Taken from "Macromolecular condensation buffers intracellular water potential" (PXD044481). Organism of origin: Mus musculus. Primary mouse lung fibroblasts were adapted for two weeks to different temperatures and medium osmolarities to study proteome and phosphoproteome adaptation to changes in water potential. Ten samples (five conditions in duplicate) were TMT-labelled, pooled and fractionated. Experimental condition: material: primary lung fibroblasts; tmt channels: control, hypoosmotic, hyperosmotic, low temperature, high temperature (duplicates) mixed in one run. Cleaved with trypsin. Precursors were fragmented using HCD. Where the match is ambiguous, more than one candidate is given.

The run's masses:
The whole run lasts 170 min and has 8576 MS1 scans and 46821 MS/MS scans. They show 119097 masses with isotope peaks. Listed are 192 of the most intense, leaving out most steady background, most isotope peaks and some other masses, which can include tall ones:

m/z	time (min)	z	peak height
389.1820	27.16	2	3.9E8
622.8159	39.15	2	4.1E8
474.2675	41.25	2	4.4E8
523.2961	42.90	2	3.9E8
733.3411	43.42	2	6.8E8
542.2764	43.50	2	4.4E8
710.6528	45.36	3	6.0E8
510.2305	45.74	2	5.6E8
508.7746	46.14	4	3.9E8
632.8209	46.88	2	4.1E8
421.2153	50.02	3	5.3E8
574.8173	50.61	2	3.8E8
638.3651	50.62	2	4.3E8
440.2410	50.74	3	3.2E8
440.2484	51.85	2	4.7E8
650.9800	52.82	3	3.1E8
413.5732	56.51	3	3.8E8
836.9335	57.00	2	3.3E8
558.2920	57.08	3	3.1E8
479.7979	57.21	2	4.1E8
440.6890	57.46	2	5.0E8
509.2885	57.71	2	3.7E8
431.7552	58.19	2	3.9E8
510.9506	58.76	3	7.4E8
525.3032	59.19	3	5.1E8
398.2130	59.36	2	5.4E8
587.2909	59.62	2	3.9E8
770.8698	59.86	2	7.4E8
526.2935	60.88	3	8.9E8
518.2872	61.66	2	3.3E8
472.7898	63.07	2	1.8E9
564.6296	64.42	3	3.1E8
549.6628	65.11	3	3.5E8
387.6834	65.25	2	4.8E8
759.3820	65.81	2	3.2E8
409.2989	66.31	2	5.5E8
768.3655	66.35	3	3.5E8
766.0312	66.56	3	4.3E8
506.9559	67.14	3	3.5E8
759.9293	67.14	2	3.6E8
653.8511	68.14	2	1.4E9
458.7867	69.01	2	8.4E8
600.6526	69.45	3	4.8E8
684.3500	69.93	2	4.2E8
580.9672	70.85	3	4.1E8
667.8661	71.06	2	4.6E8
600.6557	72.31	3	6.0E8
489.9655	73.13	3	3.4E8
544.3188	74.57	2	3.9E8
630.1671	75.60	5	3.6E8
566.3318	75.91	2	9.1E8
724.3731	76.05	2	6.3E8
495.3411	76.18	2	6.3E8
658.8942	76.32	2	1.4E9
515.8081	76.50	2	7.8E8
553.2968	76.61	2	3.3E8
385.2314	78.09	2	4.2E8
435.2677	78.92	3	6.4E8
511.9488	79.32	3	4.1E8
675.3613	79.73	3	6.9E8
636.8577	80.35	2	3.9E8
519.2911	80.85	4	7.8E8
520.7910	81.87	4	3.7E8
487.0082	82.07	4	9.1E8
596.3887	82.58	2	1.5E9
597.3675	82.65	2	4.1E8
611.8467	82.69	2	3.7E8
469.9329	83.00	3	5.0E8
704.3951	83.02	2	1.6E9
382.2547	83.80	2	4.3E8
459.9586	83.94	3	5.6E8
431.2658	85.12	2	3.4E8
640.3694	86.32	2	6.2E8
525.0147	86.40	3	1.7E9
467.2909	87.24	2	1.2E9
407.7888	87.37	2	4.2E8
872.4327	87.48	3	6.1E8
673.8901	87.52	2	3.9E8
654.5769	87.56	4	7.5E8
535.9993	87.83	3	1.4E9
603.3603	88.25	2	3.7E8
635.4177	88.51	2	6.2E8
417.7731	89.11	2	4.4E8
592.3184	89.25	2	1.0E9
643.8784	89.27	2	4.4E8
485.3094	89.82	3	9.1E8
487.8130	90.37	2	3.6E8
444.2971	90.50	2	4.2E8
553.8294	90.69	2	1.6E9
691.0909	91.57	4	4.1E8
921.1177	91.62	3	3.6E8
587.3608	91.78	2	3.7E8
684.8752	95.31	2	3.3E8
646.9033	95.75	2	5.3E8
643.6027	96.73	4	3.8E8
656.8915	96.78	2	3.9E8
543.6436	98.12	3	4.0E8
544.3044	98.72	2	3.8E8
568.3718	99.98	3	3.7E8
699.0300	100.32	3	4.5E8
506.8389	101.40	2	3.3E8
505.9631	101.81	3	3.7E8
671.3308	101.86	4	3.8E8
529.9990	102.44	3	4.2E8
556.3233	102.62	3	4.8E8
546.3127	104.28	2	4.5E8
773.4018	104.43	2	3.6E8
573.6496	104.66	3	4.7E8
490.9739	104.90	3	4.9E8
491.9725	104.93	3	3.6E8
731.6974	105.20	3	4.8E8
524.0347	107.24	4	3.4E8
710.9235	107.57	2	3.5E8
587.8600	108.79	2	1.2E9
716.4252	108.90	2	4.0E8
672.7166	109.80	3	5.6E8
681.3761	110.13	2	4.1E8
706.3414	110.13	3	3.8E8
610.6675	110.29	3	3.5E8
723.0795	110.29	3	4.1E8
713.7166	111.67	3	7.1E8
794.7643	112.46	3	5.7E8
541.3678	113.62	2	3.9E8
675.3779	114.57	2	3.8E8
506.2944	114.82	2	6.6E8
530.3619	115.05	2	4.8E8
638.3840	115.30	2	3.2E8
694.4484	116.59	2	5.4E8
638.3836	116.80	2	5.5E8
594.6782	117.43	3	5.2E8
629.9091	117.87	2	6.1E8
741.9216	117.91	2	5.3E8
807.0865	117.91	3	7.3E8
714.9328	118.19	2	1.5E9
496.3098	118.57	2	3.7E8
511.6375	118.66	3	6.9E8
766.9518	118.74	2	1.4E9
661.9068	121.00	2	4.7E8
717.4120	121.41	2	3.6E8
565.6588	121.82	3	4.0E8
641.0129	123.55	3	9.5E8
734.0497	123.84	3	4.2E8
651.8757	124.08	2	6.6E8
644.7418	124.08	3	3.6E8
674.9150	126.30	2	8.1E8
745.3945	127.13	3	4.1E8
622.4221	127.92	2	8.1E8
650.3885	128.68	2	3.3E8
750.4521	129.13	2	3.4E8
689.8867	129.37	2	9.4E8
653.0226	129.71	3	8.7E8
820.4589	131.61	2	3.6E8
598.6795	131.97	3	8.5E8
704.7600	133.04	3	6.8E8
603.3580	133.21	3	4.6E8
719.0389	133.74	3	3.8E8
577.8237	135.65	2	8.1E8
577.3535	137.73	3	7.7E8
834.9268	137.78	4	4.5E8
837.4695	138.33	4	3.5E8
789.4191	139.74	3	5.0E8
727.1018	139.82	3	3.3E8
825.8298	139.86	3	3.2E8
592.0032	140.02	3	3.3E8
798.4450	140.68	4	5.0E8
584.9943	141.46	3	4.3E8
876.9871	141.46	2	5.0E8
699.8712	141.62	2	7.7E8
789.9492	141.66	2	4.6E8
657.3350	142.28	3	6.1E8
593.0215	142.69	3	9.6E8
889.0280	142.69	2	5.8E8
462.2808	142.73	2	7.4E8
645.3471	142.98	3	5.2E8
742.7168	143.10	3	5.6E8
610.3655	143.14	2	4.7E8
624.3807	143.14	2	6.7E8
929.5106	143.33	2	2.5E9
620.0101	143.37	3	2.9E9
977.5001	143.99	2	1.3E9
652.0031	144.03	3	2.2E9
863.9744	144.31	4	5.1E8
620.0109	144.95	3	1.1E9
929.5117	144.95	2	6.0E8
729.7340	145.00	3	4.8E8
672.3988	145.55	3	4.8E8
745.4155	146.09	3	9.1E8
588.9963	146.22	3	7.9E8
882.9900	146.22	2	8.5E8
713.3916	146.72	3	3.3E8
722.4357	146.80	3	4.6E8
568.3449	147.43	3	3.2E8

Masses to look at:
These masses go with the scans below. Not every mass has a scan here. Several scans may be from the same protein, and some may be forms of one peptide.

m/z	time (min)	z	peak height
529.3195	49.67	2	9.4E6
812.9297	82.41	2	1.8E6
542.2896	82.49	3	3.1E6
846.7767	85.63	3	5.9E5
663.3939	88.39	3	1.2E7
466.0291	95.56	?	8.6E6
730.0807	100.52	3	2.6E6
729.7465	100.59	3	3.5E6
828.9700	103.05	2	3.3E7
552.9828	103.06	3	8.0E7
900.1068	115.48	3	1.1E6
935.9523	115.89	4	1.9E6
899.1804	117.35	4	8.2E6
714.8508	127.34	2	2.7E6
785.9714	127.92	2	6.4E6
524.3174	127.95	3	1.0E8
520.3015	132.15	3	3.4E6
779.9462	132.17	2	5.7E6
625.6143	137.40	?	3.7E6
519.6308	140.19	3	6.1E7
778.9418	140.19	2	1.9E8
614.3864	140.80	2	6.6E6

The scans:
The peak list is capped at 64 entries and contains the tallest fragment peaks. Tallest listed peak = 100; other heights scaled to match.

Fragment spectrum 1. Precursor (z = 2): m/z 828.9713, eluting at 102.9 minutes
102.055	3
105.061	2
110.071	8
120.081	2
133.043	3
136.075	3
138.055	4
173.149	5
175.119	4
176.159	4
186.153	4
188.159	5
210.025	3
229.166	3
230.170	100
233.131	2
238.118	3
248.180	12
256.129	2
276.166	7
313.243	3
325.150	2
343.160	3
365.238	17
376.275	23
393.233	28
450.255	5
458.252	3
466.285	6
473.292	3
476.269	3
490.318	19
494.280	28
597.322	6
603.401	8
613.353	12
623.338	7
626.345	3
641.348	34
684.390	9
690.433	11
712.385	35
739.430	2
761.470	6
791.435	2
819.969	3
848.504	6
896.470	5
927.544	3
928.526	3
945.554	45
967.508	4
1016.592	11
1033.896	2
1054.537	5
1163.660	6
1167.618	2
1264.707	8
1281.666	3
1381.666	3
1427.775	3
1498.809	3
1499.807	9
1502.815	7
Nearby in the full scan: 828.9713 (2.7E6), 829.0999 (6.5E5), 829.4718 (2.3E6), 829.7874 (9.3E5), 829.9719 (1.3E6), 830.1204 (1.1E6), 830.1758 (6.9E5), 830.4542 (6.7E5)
Proposed peptides:
1. (+229.16)-YTFAPSASLNK(+229.16): 99%
From: PDZ and LIM domain protein 7 (Pdlim7, Q3TJD7)
Fragment assignments:
102.055	3	unassigned
105.061	2	unassigned
110.071	8	unassigned
120.081	2	immonium F
133.043	3	unassigned
136.075	3	immonium Y
138.055	4	unassigned
173.149	5	unassigned
175.119	4	unassigned
176.159	4	unassigned
186.153	4	unassigned
188.159	5	unassigned
210.025	3	unassigned
229.166	3	unassigned
230.170	100	whole tag
233.131	2	unassigned
238.118	3	internal APS-H2O
248.180	12	unassigned
256.129	2	internal APS
276.166	7	unassigned
313.243	3	unassigned
325.150	2	unassigned
343.160	3	internal PSAS
365.238	17	a1
376.275	23	y1
393.233	28	b1
450.255	5	unassigned
458.252	3	unassigned
466.285	6	a2
473.292	3	y2-NH3
476.269	3	b2-H2O
490.318	19	y2
494.280	28	b2
597.322	6	unassigned
603.401	8	y3
613.353	12	a3
623.338	7	b3-H2O
626.345	3	unassigned
641.348	34	b3
684.390	9	a4
690.433	11	y4
712.385	35	b4
739.430	2	unassigned
761.470	6	y5
791.435	2	unassigned
819.969	3	parent-H2O++
848.504	6	y6
896.470	5	b6
927.544	3	y7-H2O
928.526	3	y7-NH3
945.554	45	y7
967.508	4	b7
1016.592	11	y8
1033.896	2	unassigned
1054.537	5	b8
1163.660	6	y9
1167.618	2	b9
1264.707	8	y10
1281.666	3	b10
1381.666	3	unassigned
1427.775	3	unassigned
1498.809	3	unassigned
1499.807	9	unassigned
1502.815	7	unassigned

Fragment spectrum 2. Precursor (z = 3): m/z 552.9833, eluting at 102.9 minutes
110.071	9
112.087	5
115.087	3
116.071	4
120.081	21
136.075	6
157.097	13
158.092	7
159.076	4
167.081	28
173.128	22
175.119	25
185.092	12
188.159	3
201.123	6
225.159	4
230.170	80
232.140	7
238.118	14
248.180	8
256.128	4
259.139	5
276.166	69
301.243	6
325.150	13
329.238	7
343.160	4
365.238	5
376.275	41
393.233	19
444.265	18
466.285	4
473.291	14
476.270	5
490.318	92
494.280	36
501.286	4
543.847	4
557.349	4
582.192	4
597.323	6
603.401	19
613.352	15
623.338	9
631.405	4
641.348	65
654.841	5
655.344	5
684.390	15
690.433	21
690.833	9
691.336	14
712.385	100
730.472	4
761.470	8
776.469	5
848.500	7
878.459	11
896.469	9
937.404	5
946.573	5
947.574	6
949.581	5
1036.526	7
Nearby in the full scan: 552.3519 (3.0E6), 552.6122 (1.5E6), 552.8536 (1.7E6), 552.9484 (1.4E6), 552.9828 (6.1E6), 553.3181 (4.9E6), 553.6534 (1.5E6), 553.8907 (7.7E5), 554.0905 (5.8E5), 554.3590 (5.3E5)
Same neutral mass as scan 1, in a different charge state and at about the same time. Shared peaks include that scan's b4, b6, y1, y2, y3, y4, y5 and y6.
Proposed peptides:
1. (+229.16)-YTFAPSASLNK(+229.16): 99%
From: PDZ and LIM domain protein 7 (Pdlim7, Q3TJD7)
Fragment assignments:
110.071	9	unassigned
112.087	5	unassigned
115.087	3	unassigned
116.071	4	unassigned
120.081	21	immonium F
136.075	6	immonium Y
157.097	13	internal PS-CO
158.092	7	unassigned
159.076	4	internal SA
167.081	28	internal PS-H2O
173.128	22	internal SL-CO
175.119	25	unassigned
185.092	12	internal PS
188.159	3	unassigned
201.123	6	internal SL
225.159	4	unassigned
230.170	80	whole tag
232.140	7	unassigned
238.118	14	internal APS-H2O
248.180	8	unassigned
256.128	4	internal APS
259.139	5	unassigned
276.166	69	unassigned
301.243	6	unassigned
325.150	13	unassigned
329.238	7	unassigned
343.160	4	internal PSAS
365.238	5	a1
376.275	41	y1
393.233	19	b1
444.265	18	unassigned
466.285	4	a2
473.291	14	unassigned
476.270	5	b2-H2O
490.318	92	y2
494.280	36	b2
501.286	4	unassigned
543.847	4	unassigned
557.349	4	unassigned
582.192	4	unassigned
597.323	6	unassigned
603.401	19	y3
613.352	15	a3
623.338	9	b3-H2O
631.405	4	unassigned
641.348	65	b3
654.841	5	unassigned
655.344	5	unassigned
684.390	15	a4
690.433	21	y4
690.833	9	unassigned
691.336	14	unassigned
712.385	100	b4
730.472	4	unassigned
761.470	8	y5
776.469	5	unassigned
848.500	7	y6
878.459	11	b6-H2O
896.469	9	b6
937.404	5	unassigned
946.573	5	unassigned
947.574	6	unassigned
949.581	5	unassigned
1036.526	7	b8-H2O

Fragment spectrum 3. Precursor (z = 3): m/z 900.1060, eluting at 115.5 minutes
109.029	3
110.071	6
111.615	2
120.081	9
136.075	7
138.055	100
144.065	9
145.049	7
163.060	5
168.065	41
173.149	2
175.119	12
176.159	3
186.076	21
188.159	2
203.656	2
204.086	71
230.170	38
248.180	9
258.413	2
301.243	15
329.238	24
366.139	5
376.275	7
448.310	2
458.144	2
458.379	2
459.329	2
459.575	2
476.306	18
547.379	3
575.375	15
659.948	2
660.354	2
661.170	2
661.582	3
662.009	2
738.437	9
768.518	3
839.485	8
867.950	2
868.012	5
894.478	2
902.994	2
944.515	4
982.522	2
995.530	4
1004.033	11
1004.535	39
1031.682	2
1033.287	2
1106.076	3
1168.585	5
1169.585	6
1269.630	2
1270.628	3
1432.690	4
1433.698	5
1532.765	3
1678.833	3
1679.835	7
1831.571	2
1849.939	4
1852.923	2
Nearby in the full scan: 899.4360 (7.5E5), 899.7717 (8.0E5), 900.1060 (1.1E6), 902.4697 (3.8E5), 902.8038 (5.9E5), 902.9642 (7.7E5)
Proposed peptides: unidentified

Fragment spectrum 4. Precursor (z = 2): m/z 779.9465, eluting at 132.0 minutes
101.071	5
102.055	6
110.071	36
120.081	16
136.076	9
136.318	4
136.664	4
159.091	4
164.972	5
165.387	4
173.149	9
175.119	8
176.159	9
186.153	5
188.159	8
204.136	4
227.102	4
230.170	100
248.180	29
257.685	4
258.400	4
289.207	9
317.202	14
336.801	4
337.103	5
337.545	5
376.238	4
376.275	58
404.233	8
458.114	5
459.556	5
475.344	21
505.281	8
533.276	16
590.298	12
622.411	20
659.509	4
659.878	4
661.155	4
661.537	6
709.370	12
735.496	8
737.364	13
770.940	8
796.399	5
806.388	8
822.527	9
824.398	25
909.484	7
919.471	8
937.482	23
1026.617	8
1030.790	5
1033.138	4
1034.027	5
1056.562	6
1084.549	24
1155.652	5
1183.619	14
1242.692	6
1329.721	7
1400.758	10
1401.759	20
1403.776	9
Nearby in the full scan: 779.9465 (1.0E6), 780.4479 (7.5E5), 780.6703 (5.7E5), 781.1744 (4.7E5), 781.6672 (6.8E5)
Proposed peptides:
1. (+229.16)-SSEGFSLFVK(+229.16): 99%
From: Unconventional myosin-VIIa (Myo7a, P97479)
Fragment assignments:
101.071	5	unassigned
102.055	6	immonium E
110.071	36	unassigned
120.081	16	immonium F
136.076	9	unassigned
136.318	4	unassigned
136.664	4	unassigned
159.091	4	unassigned
164.972	5	unassigned
165.387	4	unassigned
173.149	9	unassigned
175.119	8	unassigned
176.159	9	unassigned
186.153	5	unassigned
188.159	8	unassigned
204.136	4	unassigned
227.102	4	unassigned
230.170	100	whole tag
248.180	29	unassigned
257.685	4	unassigned
258.400	4	unassigned
289.207	9	a1
317.202	14	b1
336.801	4	unassigned
337.103	5	unassigned
337.545	5	unassigned
376.238	4	a2
376.275	58	y1
404.233	8	b2
458.114	5	unassigned
459.556	5	unassigned
475.344	21	y2
505.281	8	a3
533.276	16	b3
590.298	12	b4
622.411	20	y3
659.509	4	unassigned
659.878	4	unassigned
661.155	4	unassigned
661.537	6	unassigned
709.370	12	a5
735.496	8	y4
737.364	13	b5
770.940	8	parent-H2O++
796.399	5	a6
806.388	8	b6-H2O
822.527	9	y5
824.398	25	b6
909.484	7	a7
919.471	8	b7-H2O
937.482	23	b7
1026.617	8	y7
1030.790	5	unassigned
1033.138	4	unassigned
1034.027	5	unassigned
1056.562	6	a8
1084.549	24	b8
1155.652	5	y8
1183.619	14	b9
1242.692	6	y9
1329.721	7	unassigned
1400.758	10	unassigned
1401.759	20	unassigned
1403.776	9	unassigned

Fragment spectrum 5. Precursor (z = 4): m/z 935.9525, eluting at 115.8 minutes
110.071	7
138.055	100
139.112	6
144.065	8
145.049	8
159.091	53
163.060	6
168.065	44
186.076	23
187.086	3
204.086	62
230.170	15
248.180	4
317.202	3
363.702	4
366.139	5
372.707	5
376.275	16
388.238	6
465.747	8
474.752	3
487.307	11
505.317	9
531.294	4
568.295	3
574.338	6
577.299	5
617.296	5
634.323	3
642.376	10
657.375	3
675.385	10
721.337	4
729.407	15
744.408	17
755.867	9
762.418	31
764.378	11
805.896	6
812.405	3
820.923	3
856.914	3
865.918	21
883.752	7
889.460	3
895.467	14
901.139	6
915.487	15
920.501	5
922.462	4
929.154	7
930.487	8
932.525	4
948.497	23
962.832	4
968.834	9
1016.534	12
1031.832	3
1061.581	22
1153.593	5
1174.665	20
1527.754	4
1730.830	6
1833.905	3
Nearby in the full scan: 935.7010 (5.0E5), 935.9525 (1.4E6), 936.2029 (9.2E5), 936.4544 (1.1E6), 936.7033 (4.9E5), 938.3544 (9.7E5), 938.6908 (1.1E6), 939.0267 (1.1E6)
Proposed peptides:
1. (+229.16)-SAVSTSWLLPYN(+1038.38)HTWSHEK(+229.16) picked at isotope +1: 90%
From: Lysosomal phospholipase A and acyltransferase (Pla2g15, Q8VEB4)
Fragment assignments:
110.071	7	immonium H
138.055	100	ox HexNAc fragment
139.112	6	unassigned
144.065	8	ox HexNAc fragment
145.049	8	unassigned
159.091	53	immonium W
163.060	6	unassigned
168.065	44	ox HexNAc-2H2O
186.076	23	ox HexNAc-H2O
187.086	3	unassigned
204.086	62	ox HexNAc
230.170	15	whole tag
248.180	4	unassigned
317.202	3	b1
363.702	4	unassigned
366.139	5	ox HexHexNAc
372.707	5	unassigned
376.275	16	y1
388.238	6	b2
465.747	8	unassigned
474.752	3	unassigned
487.307	11	b3
505.317	9	y2
531.294	4	unassigned
568.295	3	y7-H2O++
574.338	6	b4
577.299	5	y7++
617.296	5	unassigned
634.323	3	y8++
642.376	10	y3
657.375	3	b5-H2O
675.385	10	b5
721.337	4	unassigned
729.407	15	y4
744.408	17	b6-H2O
755.867	9	y10-NH3++
762.418	31	b6
764.378	11	y10++
805.896	6	unassigned
812.405	3	y11-NH3++
820.923	3	y11++
856.914	3	unassigned
865.918	21	unassigned
883.752	7	unassigned
889.460	3	unassigned
895.467	14	unassigned
901.139	6	Y0+++
915.487	15	y5
920.501	5	a7
922.462	4	unassigned
929.154	7	unassigned
930.487	8	b7-H2O
932.525	4	unassigned
948.497	23	b7
962.832	4	unassigned
968.834	9	Y1+++
1016.534	12	y6
1031.832	3	unassigned
1061.581	22	b8
1153.593	5	y7
1174.665	20	b9
1527.754	4	y10
1730.830	6	unassigned
1833.905	3	unassigned

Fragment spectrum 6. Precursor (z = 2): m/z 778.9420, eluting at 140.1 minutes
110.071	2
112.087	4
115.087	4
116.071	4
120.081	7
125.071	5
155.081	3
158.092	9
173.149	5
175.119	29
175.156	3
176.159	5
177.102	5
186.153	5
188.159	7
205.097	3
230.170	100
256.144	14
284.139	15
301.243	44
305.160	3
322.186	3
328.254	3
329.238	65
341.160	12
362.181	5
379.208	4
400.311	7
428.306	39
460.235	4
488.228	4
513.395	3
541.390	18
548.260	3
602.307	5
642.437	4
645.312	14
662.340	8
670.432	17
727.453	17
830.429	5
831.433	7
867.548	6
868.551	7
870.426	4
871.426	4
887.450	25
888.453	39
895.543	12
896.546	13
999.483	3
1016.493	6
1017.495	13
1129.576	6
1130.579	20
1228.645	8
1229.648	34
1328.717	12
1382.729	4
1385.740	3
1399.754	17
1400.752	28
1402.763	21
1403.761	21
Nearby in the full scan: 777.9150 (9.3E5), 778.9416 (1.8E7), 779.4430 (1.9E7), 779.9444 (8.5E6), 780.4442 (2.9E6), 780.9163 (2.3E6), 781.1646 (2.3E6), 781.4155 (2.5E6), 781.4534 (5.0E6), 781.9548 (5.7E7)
Proposed peptides:
1. (+229.16)-VVLEGPAPWGFR: 99%
From: PDZ and LIM domain protein 7 (Pdlim7, Q3TJD7)
Fragment assignments:
110.071	2	unassigned
112.087	4	immonium R-NH3
115.087	4	unassigned
116.071	4	unassigned
120.081	7	immonium F
125.071	5	unassigned
155.081	3	internal GP
158.092	9	y1-NH3
173.149	5	unassigned
175.119	29	y1
175.156	3	unassigned
176.159	5	unassigned
177.102	5	internal GF-CO
186.153	5	unassigned
188.159	7	unassigned
205.097	3	internal GF
230.170	100	whole tag
256.144	14	internal PW-CO
284.139	15	internal PW
301.243	44	a1
305.160	3	y2-NH3
322.186	3	y2
328.254	3	unassigned
329.238	65	b1
341.160	12	internal PWG
362.181	5	y3-NH3
379.208	4	y3
400.311	7	a2
428.306	39	b2
460.235	4	unassigned
488.228	4	internal PWGF
513.395	3	a3
541.390	18	b3
548.260	3	y4-NH3
602.307	5	unassigned
642.437	4	a4
645.312	14	y5-NH3
662.340	8	y5
670.432	17	b4
727.453	17	b5
830.429	5	y7
831.433	7	unassigned
867.548	6	a7
868.551	7	unassigned
870.426	4	y8-NH3
871.426	4	unassigned
887.450	25	y8
888.453	39	unassigned
895.543	12	b7
896.546	13	b7 13C
999.483	3	unassigned
1016.493	6	y9
1017.495	13	unassigned
1129.576	6	y10
1130.579	20	unassigned
1228.645	8	y11
1229.648	34	unassigned
1328.717	12	unassigned
1382.729	4	unassigned
1385.740	3	unassigned
1399.754	17	unassigned
1400.752	28	unassigned
1402.763	21	unassigned
1403.761	21	unassigned

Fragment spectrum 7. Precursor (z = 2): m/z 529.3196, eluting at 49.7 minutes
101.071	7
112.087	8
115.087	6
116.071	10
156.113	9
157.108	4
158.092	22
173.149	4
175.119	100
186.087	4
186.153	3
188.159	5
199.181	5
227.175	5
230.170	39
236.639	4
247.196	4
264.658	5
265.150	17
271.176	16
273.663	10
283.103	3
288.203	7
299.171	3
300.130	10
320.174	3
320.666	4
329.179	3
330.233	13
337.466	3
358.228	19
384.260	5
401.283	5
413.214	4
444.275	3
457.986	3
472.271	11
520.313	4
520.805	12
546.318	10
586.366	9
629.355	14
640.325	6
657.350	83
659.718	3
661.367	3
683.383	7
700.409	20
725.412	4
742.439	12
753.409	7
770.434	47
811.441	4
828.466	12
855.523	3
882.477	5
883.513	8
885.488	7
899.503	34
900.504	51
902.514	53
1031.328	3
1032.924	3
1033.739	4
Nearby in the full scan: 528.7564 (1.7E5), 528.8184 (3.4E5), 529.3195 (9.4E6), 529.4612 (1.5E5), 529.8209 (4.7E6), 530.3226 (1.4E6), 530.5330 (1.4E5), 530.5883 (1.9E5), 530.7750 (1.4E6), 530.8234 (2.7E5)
Proposed peptides:
1. (+229.16)-QNGQLLR: 95%
From: PDZ and LIM domain protein 7 (Pdlim7, Q3TJD7)
Fragment assignments:
101.071	7	immonium Q
112.087	8	immonium R-NH3
115.087	6	unassigned
116.071	10	unassigned
156.113	9	unassigned
157.108	4	y1-H2O
158.092	22	y1-NH3
173.149	4	unassigned
175.119	100	y1
186.087	4	internal GQ
186.153	3	unassigned
188.159	5	unassigned
199.181	5	internal LL-CO
227.175	5	internal LL
230.170	39	whole tag
236.639	4	unassigned
247.196	4	unassigned
264.658	5	unassigned
265.150	17	unassigned
271.176	16	y2-NH3
273.663	10	unassigned
283.103	3	unassigned
288.203	7	y2
299.171	3	internal GQL
300.130	10	internal NGQ
320.174	3	unassigned
320.666	4	unassigned
329.179	3	unassigned
330.233	13	a1
337.466	3	unassigned
358.228	19	b1
384.260	5	y3-NH3
401.283	5	y3
413.214	4	internal NGQL
444.275	3	a2
457.986	3	unassigned
472.271	11	b2
520.313	4	parent-H2O++
520.805	12	parent-NH3++
546.318	10	unassigned
586.366	9	y5
629.355	14	a4
640.325	6	b4-NH3
657.350	83	b4
659.718	3	unassigned
661.367	3	unassigned
683.383	7	y6-NH3
700.409	20	y6
725.412	4	unassigned
742.439	12	a5
753.409	7	b5-NH3
770.434	47	b5
811.441	4	unassigned
828.466	12	unassigned
855.523	3	a6
882.477	5	unassigned
883.513	8	b6
885.488	7	unassigned
899.503	34	unassigned
900.504	51	unassigned
902.514	53	unassigned
1031.328	3	unassigned
1032.924	3	unassigned
1033.739	4	unassigned

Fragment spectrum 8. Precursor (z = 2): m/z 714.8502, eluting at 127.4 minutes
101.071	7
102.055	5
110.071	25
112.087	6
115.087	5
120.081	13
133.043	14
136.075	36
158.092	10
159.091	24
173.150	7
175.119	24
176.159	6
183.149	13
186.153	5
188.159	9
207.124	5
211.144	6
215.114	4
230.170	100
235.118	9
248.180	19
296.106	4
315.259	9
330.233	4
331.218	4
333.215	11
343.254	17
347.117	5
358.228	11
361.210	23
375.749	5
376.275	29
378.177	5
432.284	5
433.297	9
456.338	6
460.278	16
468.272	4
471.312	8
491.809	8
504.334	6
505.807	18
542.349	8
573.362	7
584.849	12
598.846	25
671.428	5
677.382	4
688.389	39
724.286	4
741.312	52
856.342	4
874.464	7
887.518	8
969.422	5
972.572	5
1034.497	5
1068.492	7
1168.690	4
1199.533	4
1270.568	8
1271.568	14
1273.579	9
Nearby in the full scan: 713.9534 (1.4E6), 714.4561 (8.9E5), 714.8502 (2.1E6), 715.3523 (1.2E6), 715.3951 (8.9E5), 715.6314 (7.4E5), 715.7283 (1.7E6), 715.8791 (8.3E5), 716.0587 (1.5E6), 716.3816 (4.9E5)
Proposed peptides:
1. (+229.16)-MVLDWC(+57.02)YGR: 99%
From: NLR family member X1 (Nlrx1, Q3TL44)
Fragment assignments:
101.071	7	unassigned
102.055	5	unassigned
110.071	25	unassigned
112.087	6	immonium R-NH3
115.087	5	unassigned
120.081	13	unassigned
133.043	14	immonium C(cam)
136.075	36	immonium Y
158.092	10	y1-NH3
159.091	24	immonium W
173.150	7	unassigned
175.119	24	y1
176.159	6	unassigned
183.149	13	unassigned
186.153	5	unassigned
188.159	9	unassigned
207.124	5	unassigned
211.144	6	unassigned
215.114	4	y2-NH3
230.170	100	whole tag
235.118	9	unassigned
248.180	19	unassigned
296.106	4	unassigned
315.259	9	unassigned
330.233	4	unassigned
331.218	4	unassigned
333.215	11	a1
343.254	17	unassigned
347.117	5	unassigned
358.228	11	unassigned
361.210	23	b1
375.749	5	unassigned
376.275	29	unassigned
378.177	5	y3-NH3
432.284	5	a2
433.297	9	unassigned
456.338	6	unassigned
460.278	16	b2
468.272	4	unassigned
471.312	8	unassigned
491.809	8	unassigned
504.334	6	unassigned
505.807	18	unassigned
542.349	8	unassigned
573.362	7	b3
584.849	12	unassigned
598.846	25	unassigned
671.428	5	unassigned
677.382	4	unassigned
688.389	39	b4
724.286	4	y5-NH3
741.312	52	y5
856.342	4	y6
874.464	7	b5
887.518	8	unassigned
969.422	5	y7
972.572	5	unassigned
1034.497	5	b6
1068.492	7	y8
1168.690	4	unassigned
1199.533	4	unassigned
1270.568	8	unassigned
1271.568	14	unassigned
1273.579	9	unassigned

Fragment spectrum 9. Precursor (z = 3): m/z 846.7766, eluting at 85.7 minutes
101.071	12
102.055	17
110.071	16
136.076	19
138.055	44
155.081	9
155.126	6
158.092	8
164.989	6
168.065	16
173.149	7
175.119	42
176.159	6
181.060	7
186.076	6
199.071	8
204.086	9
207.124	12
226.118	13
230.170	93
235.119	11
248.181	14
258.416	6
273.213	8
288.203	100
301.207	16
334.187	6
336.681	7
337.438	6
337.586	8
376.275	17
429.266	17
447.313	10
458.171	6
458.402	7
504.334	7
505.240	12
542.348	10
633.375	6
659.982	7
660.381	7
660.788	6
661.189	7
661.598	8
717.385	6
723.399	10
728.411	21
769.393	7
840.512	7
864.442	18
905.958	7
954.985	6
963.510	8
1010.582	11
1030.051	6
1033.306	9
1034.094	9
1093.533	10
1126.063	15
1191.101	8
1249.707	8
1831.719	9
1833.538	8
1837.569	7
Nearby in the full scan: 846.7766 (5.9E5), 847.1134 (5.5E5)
Proposed peptides:
1. (+229.16)-AQLADYSDQNK(+229.16)ESVQDLR: 99%
From: Syntaxin-binding protein 4 (Stxbp4, Q9WV89)
Fragment assignments:
101.071	12	immonium Q
102.055	17	immonium E
110.071	16	unassigned
136.076	19	immonium Y
138.055	44	unassigned
155.081	9	unassigned
155.126	6	unassigned
158.092	8	y1-NH3
164.989	6	unassigned
168.065	16	unassigned
173.149	7	unassigned
175.119	42	y1
176.159	6	unassigned
181.060	7	unassigned
186.076	6	unassigned
199.071	8	unassigned
204.086	9	unassigned
207.124	12	unassigned
226.118	13	unassigned
230.170	93	whole tag
235.119	11	unassigned
248.181	14	unassigned
258.416	6	unassigned
273.213	8	a1
288.203	100	y2
301.207	16	b1
334.187	6	unassigned
336.681	7	unassigned
337.438	6	unassigned
337.586	8	unassigned
376.275	17	unassigned
429.266	17	b2
447.313	10	unassigned
458.171	6	unassigned
458.402	7	unassigned
504.334	7	unassigned
505.240	12	unassigned
542.348	10	b3
633.375	6	unassigned
659.982	7	unassigned
660.381	7	unassigned
660.788	6	unassigned
661.189	7	unassigned
661.598	8	unassigned
717.385	6	y6
723.399	10	y10++
728.411	21	b5
769.393	7	unassigned
840.512	7	unassigned
864.442	18	unassigned
905.958	7	y13++
954.985	6	b13++
963.510	8	unassigned
1010.582	11	unassigned
1030.051	6	unassigned
1033.306	9	unassigned
1034.094	9	unassigned
1093.533	10	b8
1126.063	15	b16++
1191.101	8	unassigned
1249.707	8	unassigned
1831.719	9	unassigned
1833.538	8	unassigned
1837.569	7	unassigned

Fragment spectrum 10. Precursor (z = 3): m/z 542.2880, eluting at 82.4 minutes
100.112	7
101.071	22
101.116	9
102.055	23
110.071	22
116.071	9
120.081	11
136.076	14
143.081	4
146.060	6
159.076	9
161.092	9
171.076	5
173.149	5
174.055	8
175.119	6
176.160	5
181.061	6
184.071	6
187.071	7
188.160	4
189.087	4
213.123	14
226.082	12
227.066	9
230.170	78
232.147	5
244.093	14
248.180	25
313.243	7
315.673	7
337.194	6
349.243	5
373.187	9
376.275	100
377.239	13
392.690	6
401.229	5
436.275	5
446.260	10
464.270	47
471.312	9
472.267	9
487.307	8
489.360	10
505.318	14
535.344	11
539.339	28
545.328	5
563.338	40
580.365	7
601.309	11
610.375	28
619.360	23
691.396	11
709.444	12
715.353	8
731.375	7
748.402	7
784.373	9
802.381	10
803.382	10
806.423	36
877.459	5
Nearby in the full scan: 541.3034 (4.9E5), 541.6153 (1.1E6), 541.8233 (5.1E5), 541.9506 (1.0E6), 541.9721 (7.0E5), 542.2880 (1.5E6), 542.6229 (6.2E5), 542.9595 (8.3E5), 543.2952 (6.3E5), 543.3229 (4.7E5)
Proposed peptides:
1. (+229.16)-FSVQDAENEK(+229.16): 99%
From: Zinc transporter ZIP10 (Slc39a10, Q6P5F6)
Fragment assignments:
100.112	7	unassigned
101.071	22	immonium Q
101.116	9	unassigned
102.055	23	immonium E
110.071	22	unassigned
116.071	9	unassigned
120.081	11	immonium F
136.076	14	unassigned
143.081	4	unassigned
146.060	6	unassigned
159.076	9	unassigned
161.092	9	unassigned
171.076	5	unassigned
173.149	5	unassigned
174.055	8	unassigned
175.119	6	unassigned
176.160	5	unassigned
181.061	6	unassigned
184.071	6	unassigned
187.071	7	unassigned
188.160	4	unassigned
189.087	4	unassigned
213.123	14	unassigned
226.082	12	unassigned
227.066	9	unassigned
230.170	78	whole tag
232.147	5	unassigned
244.093	14	unassigned
248.180	25	unassigned
313.243	7	unassigned
315.673	7	unassigned
337.194	6	unassigned
349.243	5	a1
373.187	9	unassigned
376.275	100	y1
377.239	13	b1
392.690	6	unassigned
401.229	5	unassigned
436.275	5	a2
446.260	10	b2-H2O
464.270	47	b2
471.312	9	unassigned
472.267	9	unassigned
487.307	8	y2-H2O
489.360	10	unassigned
505.318	14	y2
535.344	11	a3
539.339	28	unassigned
545.328	5	b3-H2O
563.338	40	b3
580.365	7	unassigned
601.309	11	unassigned
610.375	28	unassigned
619.360	23	y3
691.396	11	b4
709.444	12	unassigned
715.353	8	unassigned
731.375	7	y4-NH3
748.402	7	y4
784.373	9	unassigned
802.381	10	unassigned
803.382	10	unassigned
806.423	36	b5
877.459	5	b6

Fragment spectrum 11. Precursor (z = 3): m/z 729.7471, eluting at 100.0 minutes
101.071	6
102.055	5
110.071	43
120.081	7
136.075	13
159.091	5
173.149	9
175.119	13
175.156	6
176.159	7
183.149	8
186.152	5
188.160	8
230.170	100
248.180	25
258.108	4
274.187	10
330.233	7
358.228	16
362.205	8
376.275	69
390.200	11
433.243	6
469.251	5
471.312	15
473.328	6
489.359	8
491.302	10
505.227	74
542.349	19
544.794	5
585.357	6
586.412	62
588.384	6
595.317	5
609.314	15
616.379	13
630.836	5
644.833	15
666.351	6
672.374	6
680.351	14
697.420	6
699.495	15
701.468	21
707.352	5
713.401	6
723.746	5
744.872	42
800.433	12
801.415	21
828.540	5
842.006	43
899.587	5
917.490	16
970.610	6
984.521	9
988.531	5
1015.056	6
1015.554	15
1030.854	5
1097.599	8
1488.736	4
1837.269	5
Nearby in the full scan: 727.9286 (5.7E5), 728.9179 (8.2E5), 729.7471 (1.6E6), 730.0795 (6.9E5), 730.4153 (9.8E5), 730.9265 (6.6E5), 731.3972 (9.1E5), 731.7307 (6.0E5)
Proposed peptides:
1. (+229.16)-C(+57.02)DPEK(+229.16)EAAELPIK(+229.16): 99%
From: Zinc transporter ZIP10 (Slc39a10, Q6P5F6)
Fragment assignments:
101.071	6	unassigned
102.055	5	immonium E
110.071	43	unassigned
120.081	7	unassigned
136.075	13	unassigned
159.091	5	unassigned
173.149	9	unassigned
175.119	13	unassigned
175.156	6	unassigned
176.159	7	unassigned
183.149	8	unassigned
186.152	5	unassigned
188.160	8	unassigned
230.170	100	whole tag
248.180	25	unassigned
258.108	4	unassigned
274.187	10	unassigned
330.233	7	unassigned
358.228	16	unassigned
362.205	8	a1
376.275	69	y1
390.200	11	b1
433.243	6	unassigned
469.251	5	unassigned
471.312	15	unassigned
473.328	6	unassigned
489.359	8	y2
491.302	10	unassigned
505.227	74	b2
542.349	19	unassigned
544.794	5	b5++
585.357	6	unassigned
586.412	62	y3
588.384	6	unassigned
595.317	5	unassigned
609.314	15	b6++
616.379	13	unassigned
630.836	5	unassigned
644.833	15	b7++
666.351	6	unassigned
672.374	6	unassigned
680.351	14	b8++
697.420	6	unassigned
699.495	15	y4
701.468	21	unassigned
707.352	5	unassigned
713.401	6	internal PEK(+229.16)E
723.746	5	parent-H2O+++
744.872	42	b9++
800.433	12	unassigned
801.415	21	b10++
828.540	5	y5
842.006	43	y11++
899.587	5	unassigned
917.490	16	unassigned
970.610	6	y7
984.521	9	unassigned
988.531	5	unassigned
1015.056	6	unassigned
1015.554	15	unassigned
1030.854	5	unassigned
1097.599	8	unassigned
1488.736	4	b9
1837.269	5	unassigned

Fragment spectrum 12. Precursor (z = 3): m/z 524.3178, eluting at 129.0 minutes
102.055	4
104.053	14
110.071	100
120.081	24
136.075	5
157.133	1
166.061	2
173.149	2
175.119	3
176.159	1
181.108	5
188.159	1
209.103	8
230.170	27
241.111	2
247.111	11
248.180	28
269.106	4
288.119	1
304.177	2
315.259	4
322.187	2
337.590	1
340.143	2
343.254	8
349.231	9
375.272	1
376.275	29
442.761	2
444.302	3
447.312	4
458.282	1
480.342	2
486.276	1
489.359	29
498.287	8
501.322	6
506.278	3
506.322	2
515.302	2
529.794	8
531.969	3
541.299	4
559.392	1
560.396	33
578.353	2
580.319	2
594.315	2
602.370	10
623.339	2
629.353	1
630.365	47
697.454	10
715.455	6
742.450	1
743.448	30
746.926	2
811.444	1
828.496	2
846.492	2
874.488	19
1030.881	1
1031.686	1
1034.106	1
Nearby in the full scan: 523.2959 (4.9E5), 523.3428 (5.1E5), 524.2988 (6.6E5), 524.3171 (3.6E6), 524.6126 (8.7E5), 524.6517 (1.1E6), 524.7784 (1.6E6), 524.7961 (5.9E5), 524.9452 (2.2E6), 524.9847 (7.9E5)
Proposed peptides:
1. (+229.16)-ITGEIMHALK(+229.16): 99%
From: PDZ and LIM domain protein 7 (Pdlim7, Q3TJD7)
Fragment assignments:
102.055	4	immonium E
104.053	14	immonium M
110.071	100	immonium H
120.081	24	unassigned
136.075	5	unassigned
157.133	1	unassigned
166.061	2	unassigned
173.149	2	unassigned
175.119	3	unassigned
176.159	1	unassigned
181.108	5	internal HA-CO
188.159	1	unassigned
209.103	8	internal HA
230.170	27	whole tag
241.111	2	internal MH-CO
247.111	11	unassigned
248.180	28	unassigned
269.106	4	internal MH
288.119	1	internal TGE
304.177	2	unassigned
315.259	4	a1
322.187	2	internal HAL
337.590	1	unassigned
340.143	2	internal MHA
343.254	8	b1
349.231	9	y4++
375.272	1	unassigned
376.275	29	y1
442.761	2	unassigned
444.302	3	b2
447.312	4	unassigned
458.282	1	unassigned
480.342	2	unassigned
486.276	1	unassigned
489.359	29	y2
498.287	8	unassigned
501.322	6	b3
506.278	3	b7++
506.322	2	unassigned
515.302	2	unassigned
529.794	8	unassigned
531.969	3	unassigned
541.299	4	unassigned
559.392	1	unassigned
560.396	33	y3
578.353	2	unassigned
580.319	2	unassigned
594.315	2	unassigned
602.370	10	a4
623.339	2	unassigned
629.353	1	unassigned
630.365	47	b4
697.454	10	y4
715.455	6	a5
742.450	1	unassigned
743.448	30	b5
746.926	2	unassigned
811.444	1	unassigned
828.496	2	y5
846.492	2	a6
874.488	19	b6
1030.881	1	unassigned
1031.686	1	unassigned
1034.106	1	unassigned

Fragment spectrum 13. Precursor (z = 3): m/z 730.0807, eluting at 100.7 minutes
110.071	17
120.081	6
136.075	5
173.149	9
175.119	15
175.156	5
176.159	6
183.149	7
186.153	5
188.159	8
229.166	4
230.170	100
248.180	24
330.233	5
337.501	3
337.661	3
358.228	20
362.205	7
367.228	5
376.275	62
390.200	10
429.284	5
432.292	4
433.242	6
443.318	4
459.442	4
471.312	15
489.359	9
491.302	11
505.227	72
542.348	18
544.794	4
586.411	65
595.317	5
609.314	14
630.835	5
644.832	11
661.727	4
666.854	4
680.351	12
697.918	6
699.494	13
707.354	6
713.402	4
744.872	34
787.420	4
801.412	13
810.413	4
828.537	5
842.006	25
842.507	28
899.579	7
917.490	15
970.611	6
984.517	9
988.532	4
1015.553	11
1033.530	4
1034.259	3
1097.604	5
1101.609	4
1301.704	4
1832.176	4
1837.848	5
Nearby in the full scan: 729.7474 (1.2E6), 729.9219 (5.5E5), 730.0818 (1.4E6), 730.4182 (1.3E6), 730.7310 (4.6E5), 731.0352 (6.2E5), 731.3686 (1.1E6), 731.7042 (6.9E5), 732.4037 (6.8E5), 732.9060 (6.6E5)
Proposed peptides:
1. (+229.16)-C(+57.02)DPEK(+229.16)EAAELPIK(+229.16) picked at isotope +1: 99%
From: Zinc transporter ZIP10 (Slc39a10, Q6P5F6)
Fragment assignments:
110.071	17	unassigned
120.081	6	unassigned
136.075	5	unassigned
173.149	9	unassigned
175.119	15	unassigned
175.156	5	unassigned
176.159	6	unassigned
183.149	7	unassigned
186.153	5	unassigned
188.159	8	unassigned
229.166	4	unassigned
230.170	100	whole tag
248.180	24	unassigned
330.233	5	unassigned
337.501	3	unassigned
337.661	3	unassigned
358.228	20	unassigned
362.205	7	a1
367.228	5	unassigned
376.275	62	y1
390.200	10	b1
429.284	5	unassigned
432.292	4	unassigned
433.242	6	unassigned
443.318	4	unassigned
459.442	4	unassigned
471.312	15	unassigned
489.359	9	y2
491.302	11	unassigned
505.227	72	b2
542.348	18	unassigned
544.794	4	b5++
586.411	65	y3
595.317	5	unassigned
609.314	14	b6++
630.835	5	unassigned
644.832	11	b7++
661.727	4	unassigned
666.854	4	unassigned
680.351	12	b8++
697.918	6	unassigned
699.494	13	y4
707.354	6	unassigned
713.402	4	internal PEK(+229.16)E
744.872	34	b9++
787.420	4	unassigned
801.412	13	b10++
810.413	4	unassigned
828.537	5	y5
842.006	25	y11++
842.507	28	y11++ 13C
899.579	7	y6
917.490	15	unassigned
970.611	6	y7
984.517	9	unassigned
988.532	4	unassigned
1015.553	11	unassigned
1033.530	4	unassigned
1034.259	3	unassigned
1097.604	5	unassigned
1101.609	4	unassigned
1301.704	4	unassigned
1832.176	4	unassigned
1837.848	5	unassigned

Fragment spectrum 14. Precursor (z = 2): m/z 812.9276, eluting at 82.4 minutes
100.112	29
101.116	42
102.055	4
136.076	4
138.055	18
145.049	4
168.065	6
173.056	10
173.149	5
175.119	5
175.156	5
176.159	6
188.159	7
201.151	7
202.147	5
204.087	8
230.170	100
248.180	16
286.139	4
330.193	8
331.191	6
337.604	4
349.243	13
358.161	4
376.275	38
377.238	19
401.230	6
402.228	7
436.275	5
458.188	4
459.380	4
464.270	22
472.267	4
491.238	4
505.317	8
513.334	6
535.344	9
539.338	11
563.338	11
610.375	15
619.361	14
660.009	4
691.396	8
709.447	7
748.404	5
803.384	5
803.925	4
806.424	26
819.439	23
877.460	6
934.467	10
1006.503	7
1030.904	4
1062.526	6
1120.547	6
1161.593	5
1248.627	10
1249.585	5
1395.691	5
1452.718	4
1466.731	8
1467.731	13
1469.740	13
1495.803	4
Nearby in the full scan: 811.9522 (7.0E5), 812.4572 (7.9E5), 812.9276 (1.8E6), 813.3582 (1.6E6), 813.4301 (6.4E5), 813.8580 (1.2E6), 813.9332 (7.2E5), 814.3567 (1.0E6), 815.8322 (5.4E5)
The same neutral mass as scan 10, at another charge and at about the same time. Recurring here: scan 10's b3, b4, b5, b6, y1, y2, y3 and y4.
Proposed peptides:
1. (+229.16)-FSVQDAENEK(+229.16): 90%
From: Zinc transporter ZIP10 (Slc39a10, Q6P5F6)
Fragment assignments:
100.112	29	unassigned
101.116	42	unassigned
102.055	4	immonium E
136.076	4	unassigned
138.055	18	unassigned
145.049	4	unassigned
168.065	6	unassigned
173.056	10	unassigned
173.149	5	unassigned
175.119	5	unassigned
175.156	5	unassigned
176.159	6	unassigned
188.159	7	unassigned
201.151	7	unassigned
202.147	5	unassigned
204.087	8	unassigned
230.170	100	whole tag
248.180	16	unassigned
286.139	4	unassigned
330.193	8	unassigned
331.191	6	unassigned
337.604	4	unassigned
349.243	13	a1
358.161	4	unassigned
376.275	38	y1
377.238	19	b1
401.230	6	unassigned
402.228	7	unassigned
436.275	5	a2
458.188	4	unassigned
459.380	4	unassigned
464.270	22	b2
472.267	4	unassigned
491.238	4	unassigned
505.317	8	y2
513.334	6	unassigned
535.344	9	a3
539.338	11	unassigned
563.338	11	b3
610.375	15	unassigned
619.361	14	y3
660.009	4	unassigned
691.396	8	b4
709.447	7	unassigned
748.404	5	y4
803.384	5	unassigned
803.925	4	parent-H2O++
806.424	26	b5
819.439	23	y5
877.460	6	b6
934.467	10	y6
1006.503	7	b7
1030.904	4	unassigned
1062.526	6	y7
1120.547	6	b8
1161.593	5	y8
1248.627	10	y9
1249.585	5	b9
1395.691	5	unassigned
1452.718	4	unassigned
1466.731	8	unassigned
1467.731	13	unassigned
1469.740	13	unassigned
1495.803	4	unassigned

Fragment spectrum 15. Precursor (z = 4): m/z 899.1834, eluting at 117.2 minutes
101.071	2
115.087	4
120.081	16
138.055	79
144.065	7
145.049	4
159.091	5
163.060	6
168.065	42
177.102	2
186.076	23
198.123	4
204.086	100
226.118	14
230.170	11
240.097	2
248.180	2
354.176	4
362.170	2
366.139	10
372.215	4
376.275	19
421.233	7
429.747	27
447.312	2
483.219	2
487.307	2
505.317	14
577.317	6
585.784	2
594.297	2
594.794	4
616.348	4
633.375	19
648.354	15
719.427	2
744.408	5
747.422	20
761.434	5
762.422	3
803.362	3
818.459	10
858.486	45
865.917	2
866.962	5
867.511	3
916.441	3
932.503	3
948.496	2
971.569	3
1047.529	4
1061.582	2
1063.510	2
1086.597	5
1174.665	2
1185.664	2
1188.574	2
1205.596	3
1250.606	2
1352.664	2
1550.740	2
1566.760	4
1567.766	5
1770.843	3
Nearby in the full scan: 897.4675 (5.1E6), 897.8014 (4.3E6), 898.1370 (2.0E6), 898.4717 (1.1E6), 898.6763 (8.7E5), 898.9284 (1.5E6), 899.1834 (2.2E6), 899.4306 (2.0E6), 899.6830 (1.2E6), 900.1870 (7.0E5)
Proposed peptides: no reliable match

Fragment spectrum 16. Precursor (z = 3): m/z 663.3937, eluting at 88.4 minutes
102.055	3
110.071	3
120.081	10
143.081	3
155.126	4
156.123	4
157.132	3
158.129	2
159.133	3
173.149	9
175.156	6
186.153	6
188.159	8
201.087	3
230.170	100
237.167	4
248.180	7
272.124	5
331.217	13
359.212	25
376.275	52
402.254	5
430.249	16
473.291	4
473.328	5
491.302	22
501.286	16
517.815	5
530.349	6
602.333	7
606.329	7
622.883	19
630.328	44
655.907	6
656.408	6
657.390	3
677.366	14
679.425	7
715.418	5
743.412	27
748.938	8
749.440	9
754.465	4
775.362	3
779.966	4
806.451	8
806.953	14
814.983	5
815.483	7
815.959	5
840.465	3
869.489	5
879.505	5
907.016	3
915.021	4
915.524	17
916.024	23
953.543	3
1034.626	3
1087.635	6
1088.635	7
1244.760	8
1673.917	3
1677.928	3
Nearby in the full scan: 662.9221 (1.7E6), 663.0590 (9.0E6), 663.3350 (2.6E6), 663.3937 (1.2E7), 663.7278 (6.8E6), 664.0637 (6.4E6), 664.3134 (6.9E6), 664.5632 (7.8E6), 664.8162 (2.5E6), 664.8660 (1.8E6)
Proposed peptides:
1. (+229.16)-EAAELPIK(+229.16)ADDK(+229.16) picked at isotope +1: 99%
From: Zinc transporter ZIP10 (Slc39a10, Q6P5F6)
Fragment assignments:
102.055	3	immonium E
110.071	3	unassigned
120.081	10	unassigned
143.081	3	internal AA
155.126	4	unassigned
156.123	4	unassigned
157.132	3	unassigned
158.129	2	unassigned
159.133	3	unassigned
173.149	9	unassigned
175.156	6	unassigned
186.153	6	unassigned
188.159	8	unassigned
201.087	3	internal AE
230.170	100	whole tag
237.167	4	unassigned
248.180	7	unassigned
272.124	5	internal AAE
331.217	13	a1
359.212	25	b1
376.275	52	y1
402.254	5	a2
430.249	16	b2
473.291	4	a3
473.328	5	unassigned
491.302	22	y2
501.286	16	b3
517.815	5	y5++
530.349	6	unassigned
602.333	7	a4
606.329	7	y3
622.883	19	y7++
630.328	44	b4
655.907	6	b8++
656.408	6	b8++ 13C
657.390	3	parent-NH3+++
677.366	14	y4
679.425	7	y8++
715.418	5	a5
743.412	27	b5
748.938	8	b10++
749.440	9	b10++ 13C
754.465	4	internal PIK(+229.16)AD
775.362	3	unassigned
779.966	4	unassigned
806.451	8	b11++
806.953	14	b11++ 13C
814.983	5	y11++
815.483	7	y11++ 13C
815.959	5	unassigned
840.465	3	b6
869.489	5	internal PIK(+229.16)ADD
879.505	5	unassigned
907.016	3	unassigned
915.021	4	unassigned
915.524	17	unassigned
916.024	23	unassigned
953.543	3	b7
1034.626	3	y5
1087.635	6	unassigned
1088.635	7	unassigned
1244.760	8	y7
1673.917	3	unassigned
1677.928	3	unassigned

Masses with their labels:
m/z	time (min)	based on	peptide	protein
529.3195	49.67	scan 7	(+229.16)-QNGQLLR	Pdlim7
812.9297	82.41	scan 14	(+229.16)-FSVQDAENEK(+229.16)	Slc39a10
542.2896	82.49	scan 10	(+229.16)-FSVQDAENEK(+229.16)	Slc39a10
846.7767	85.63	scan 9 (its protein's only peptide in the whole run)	(+229.16)-AQLADYSDQNK(+229.16)ESVQDLR	Stxbp4 (rests on one peptide)
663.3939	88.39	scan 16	(+229.16)-EAAELPIK(+229.16)ADDK(+229.16) picked at isotope +1	Slc39a10
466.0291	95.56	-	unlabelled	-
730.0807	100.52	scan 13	(+229.16)-C(+57.02)DPEK(+229.16)EAAELPIK(+229.16) picked at isotope +1	Slc39a10
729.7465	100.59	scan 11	(+229.16)-C(+57.02)DPEK(+229.16)EAAELPIK(+229.16)	Slc39a10
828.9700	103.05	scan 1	(+229.16)-YTFAPSASLNK(+229.16)	Pdlim7
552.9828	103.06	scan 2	(+229.16)-YTFAPSASLNK(+229.16)	Pdlim7
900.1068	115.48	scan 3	unlabelled	-
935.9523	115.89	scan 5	(+229.16)-SAVSTSWLLPYN(+1038.38)HTWSHEK(+229.16) picked at isotope +1	Pla2g15
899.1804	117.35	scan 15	unlabelled	-
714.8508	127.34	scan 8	(+229.16)-MVLDWC(+57.02)YGR	Nlrx1
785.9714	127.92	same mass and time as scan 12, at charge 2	(+229.16)-ITGEIMHALK(+229.16)	Pdlim7
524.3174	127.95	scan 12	(+229.16)-ITGEIMHALK(+229.16)	Pdlim7
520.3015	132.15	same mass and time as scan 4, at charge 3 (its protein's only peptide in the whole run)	(+229.16)-SSEGFSLFVK(+229.16)	Myo7a (rests on one peptide)
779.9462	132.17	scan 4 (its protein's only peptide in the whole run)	(+229.16)-SSEGFSLFVK(+229.16)	Myo7a (rests on one peptide)
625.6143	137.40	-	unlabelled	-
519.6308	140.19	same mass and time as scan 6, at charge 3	(+229.16)-VVLEGPAPWGFR	Pdlim7
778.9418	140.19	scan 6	(+229.16)-VVLEGPAPWGFR	Pdlim7
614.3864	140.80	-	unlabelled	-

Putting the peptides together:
- Scans 1, 2, 6, 7 and 12: 4 peptides of PDZ and LIM domain protein 7 (Pdlim7, Q3TJD7). These scans cover residues 6-17, 104-114, 131-137 and 348-357 of its 457 residues.
- Scans 10, 11, 13, 14 and 16: 3 peptides of Zinc transporter ZIP10 (Slc39a10, Q6P5F6). These scans cover residues 51-60 and 153-169 of its 833 residues.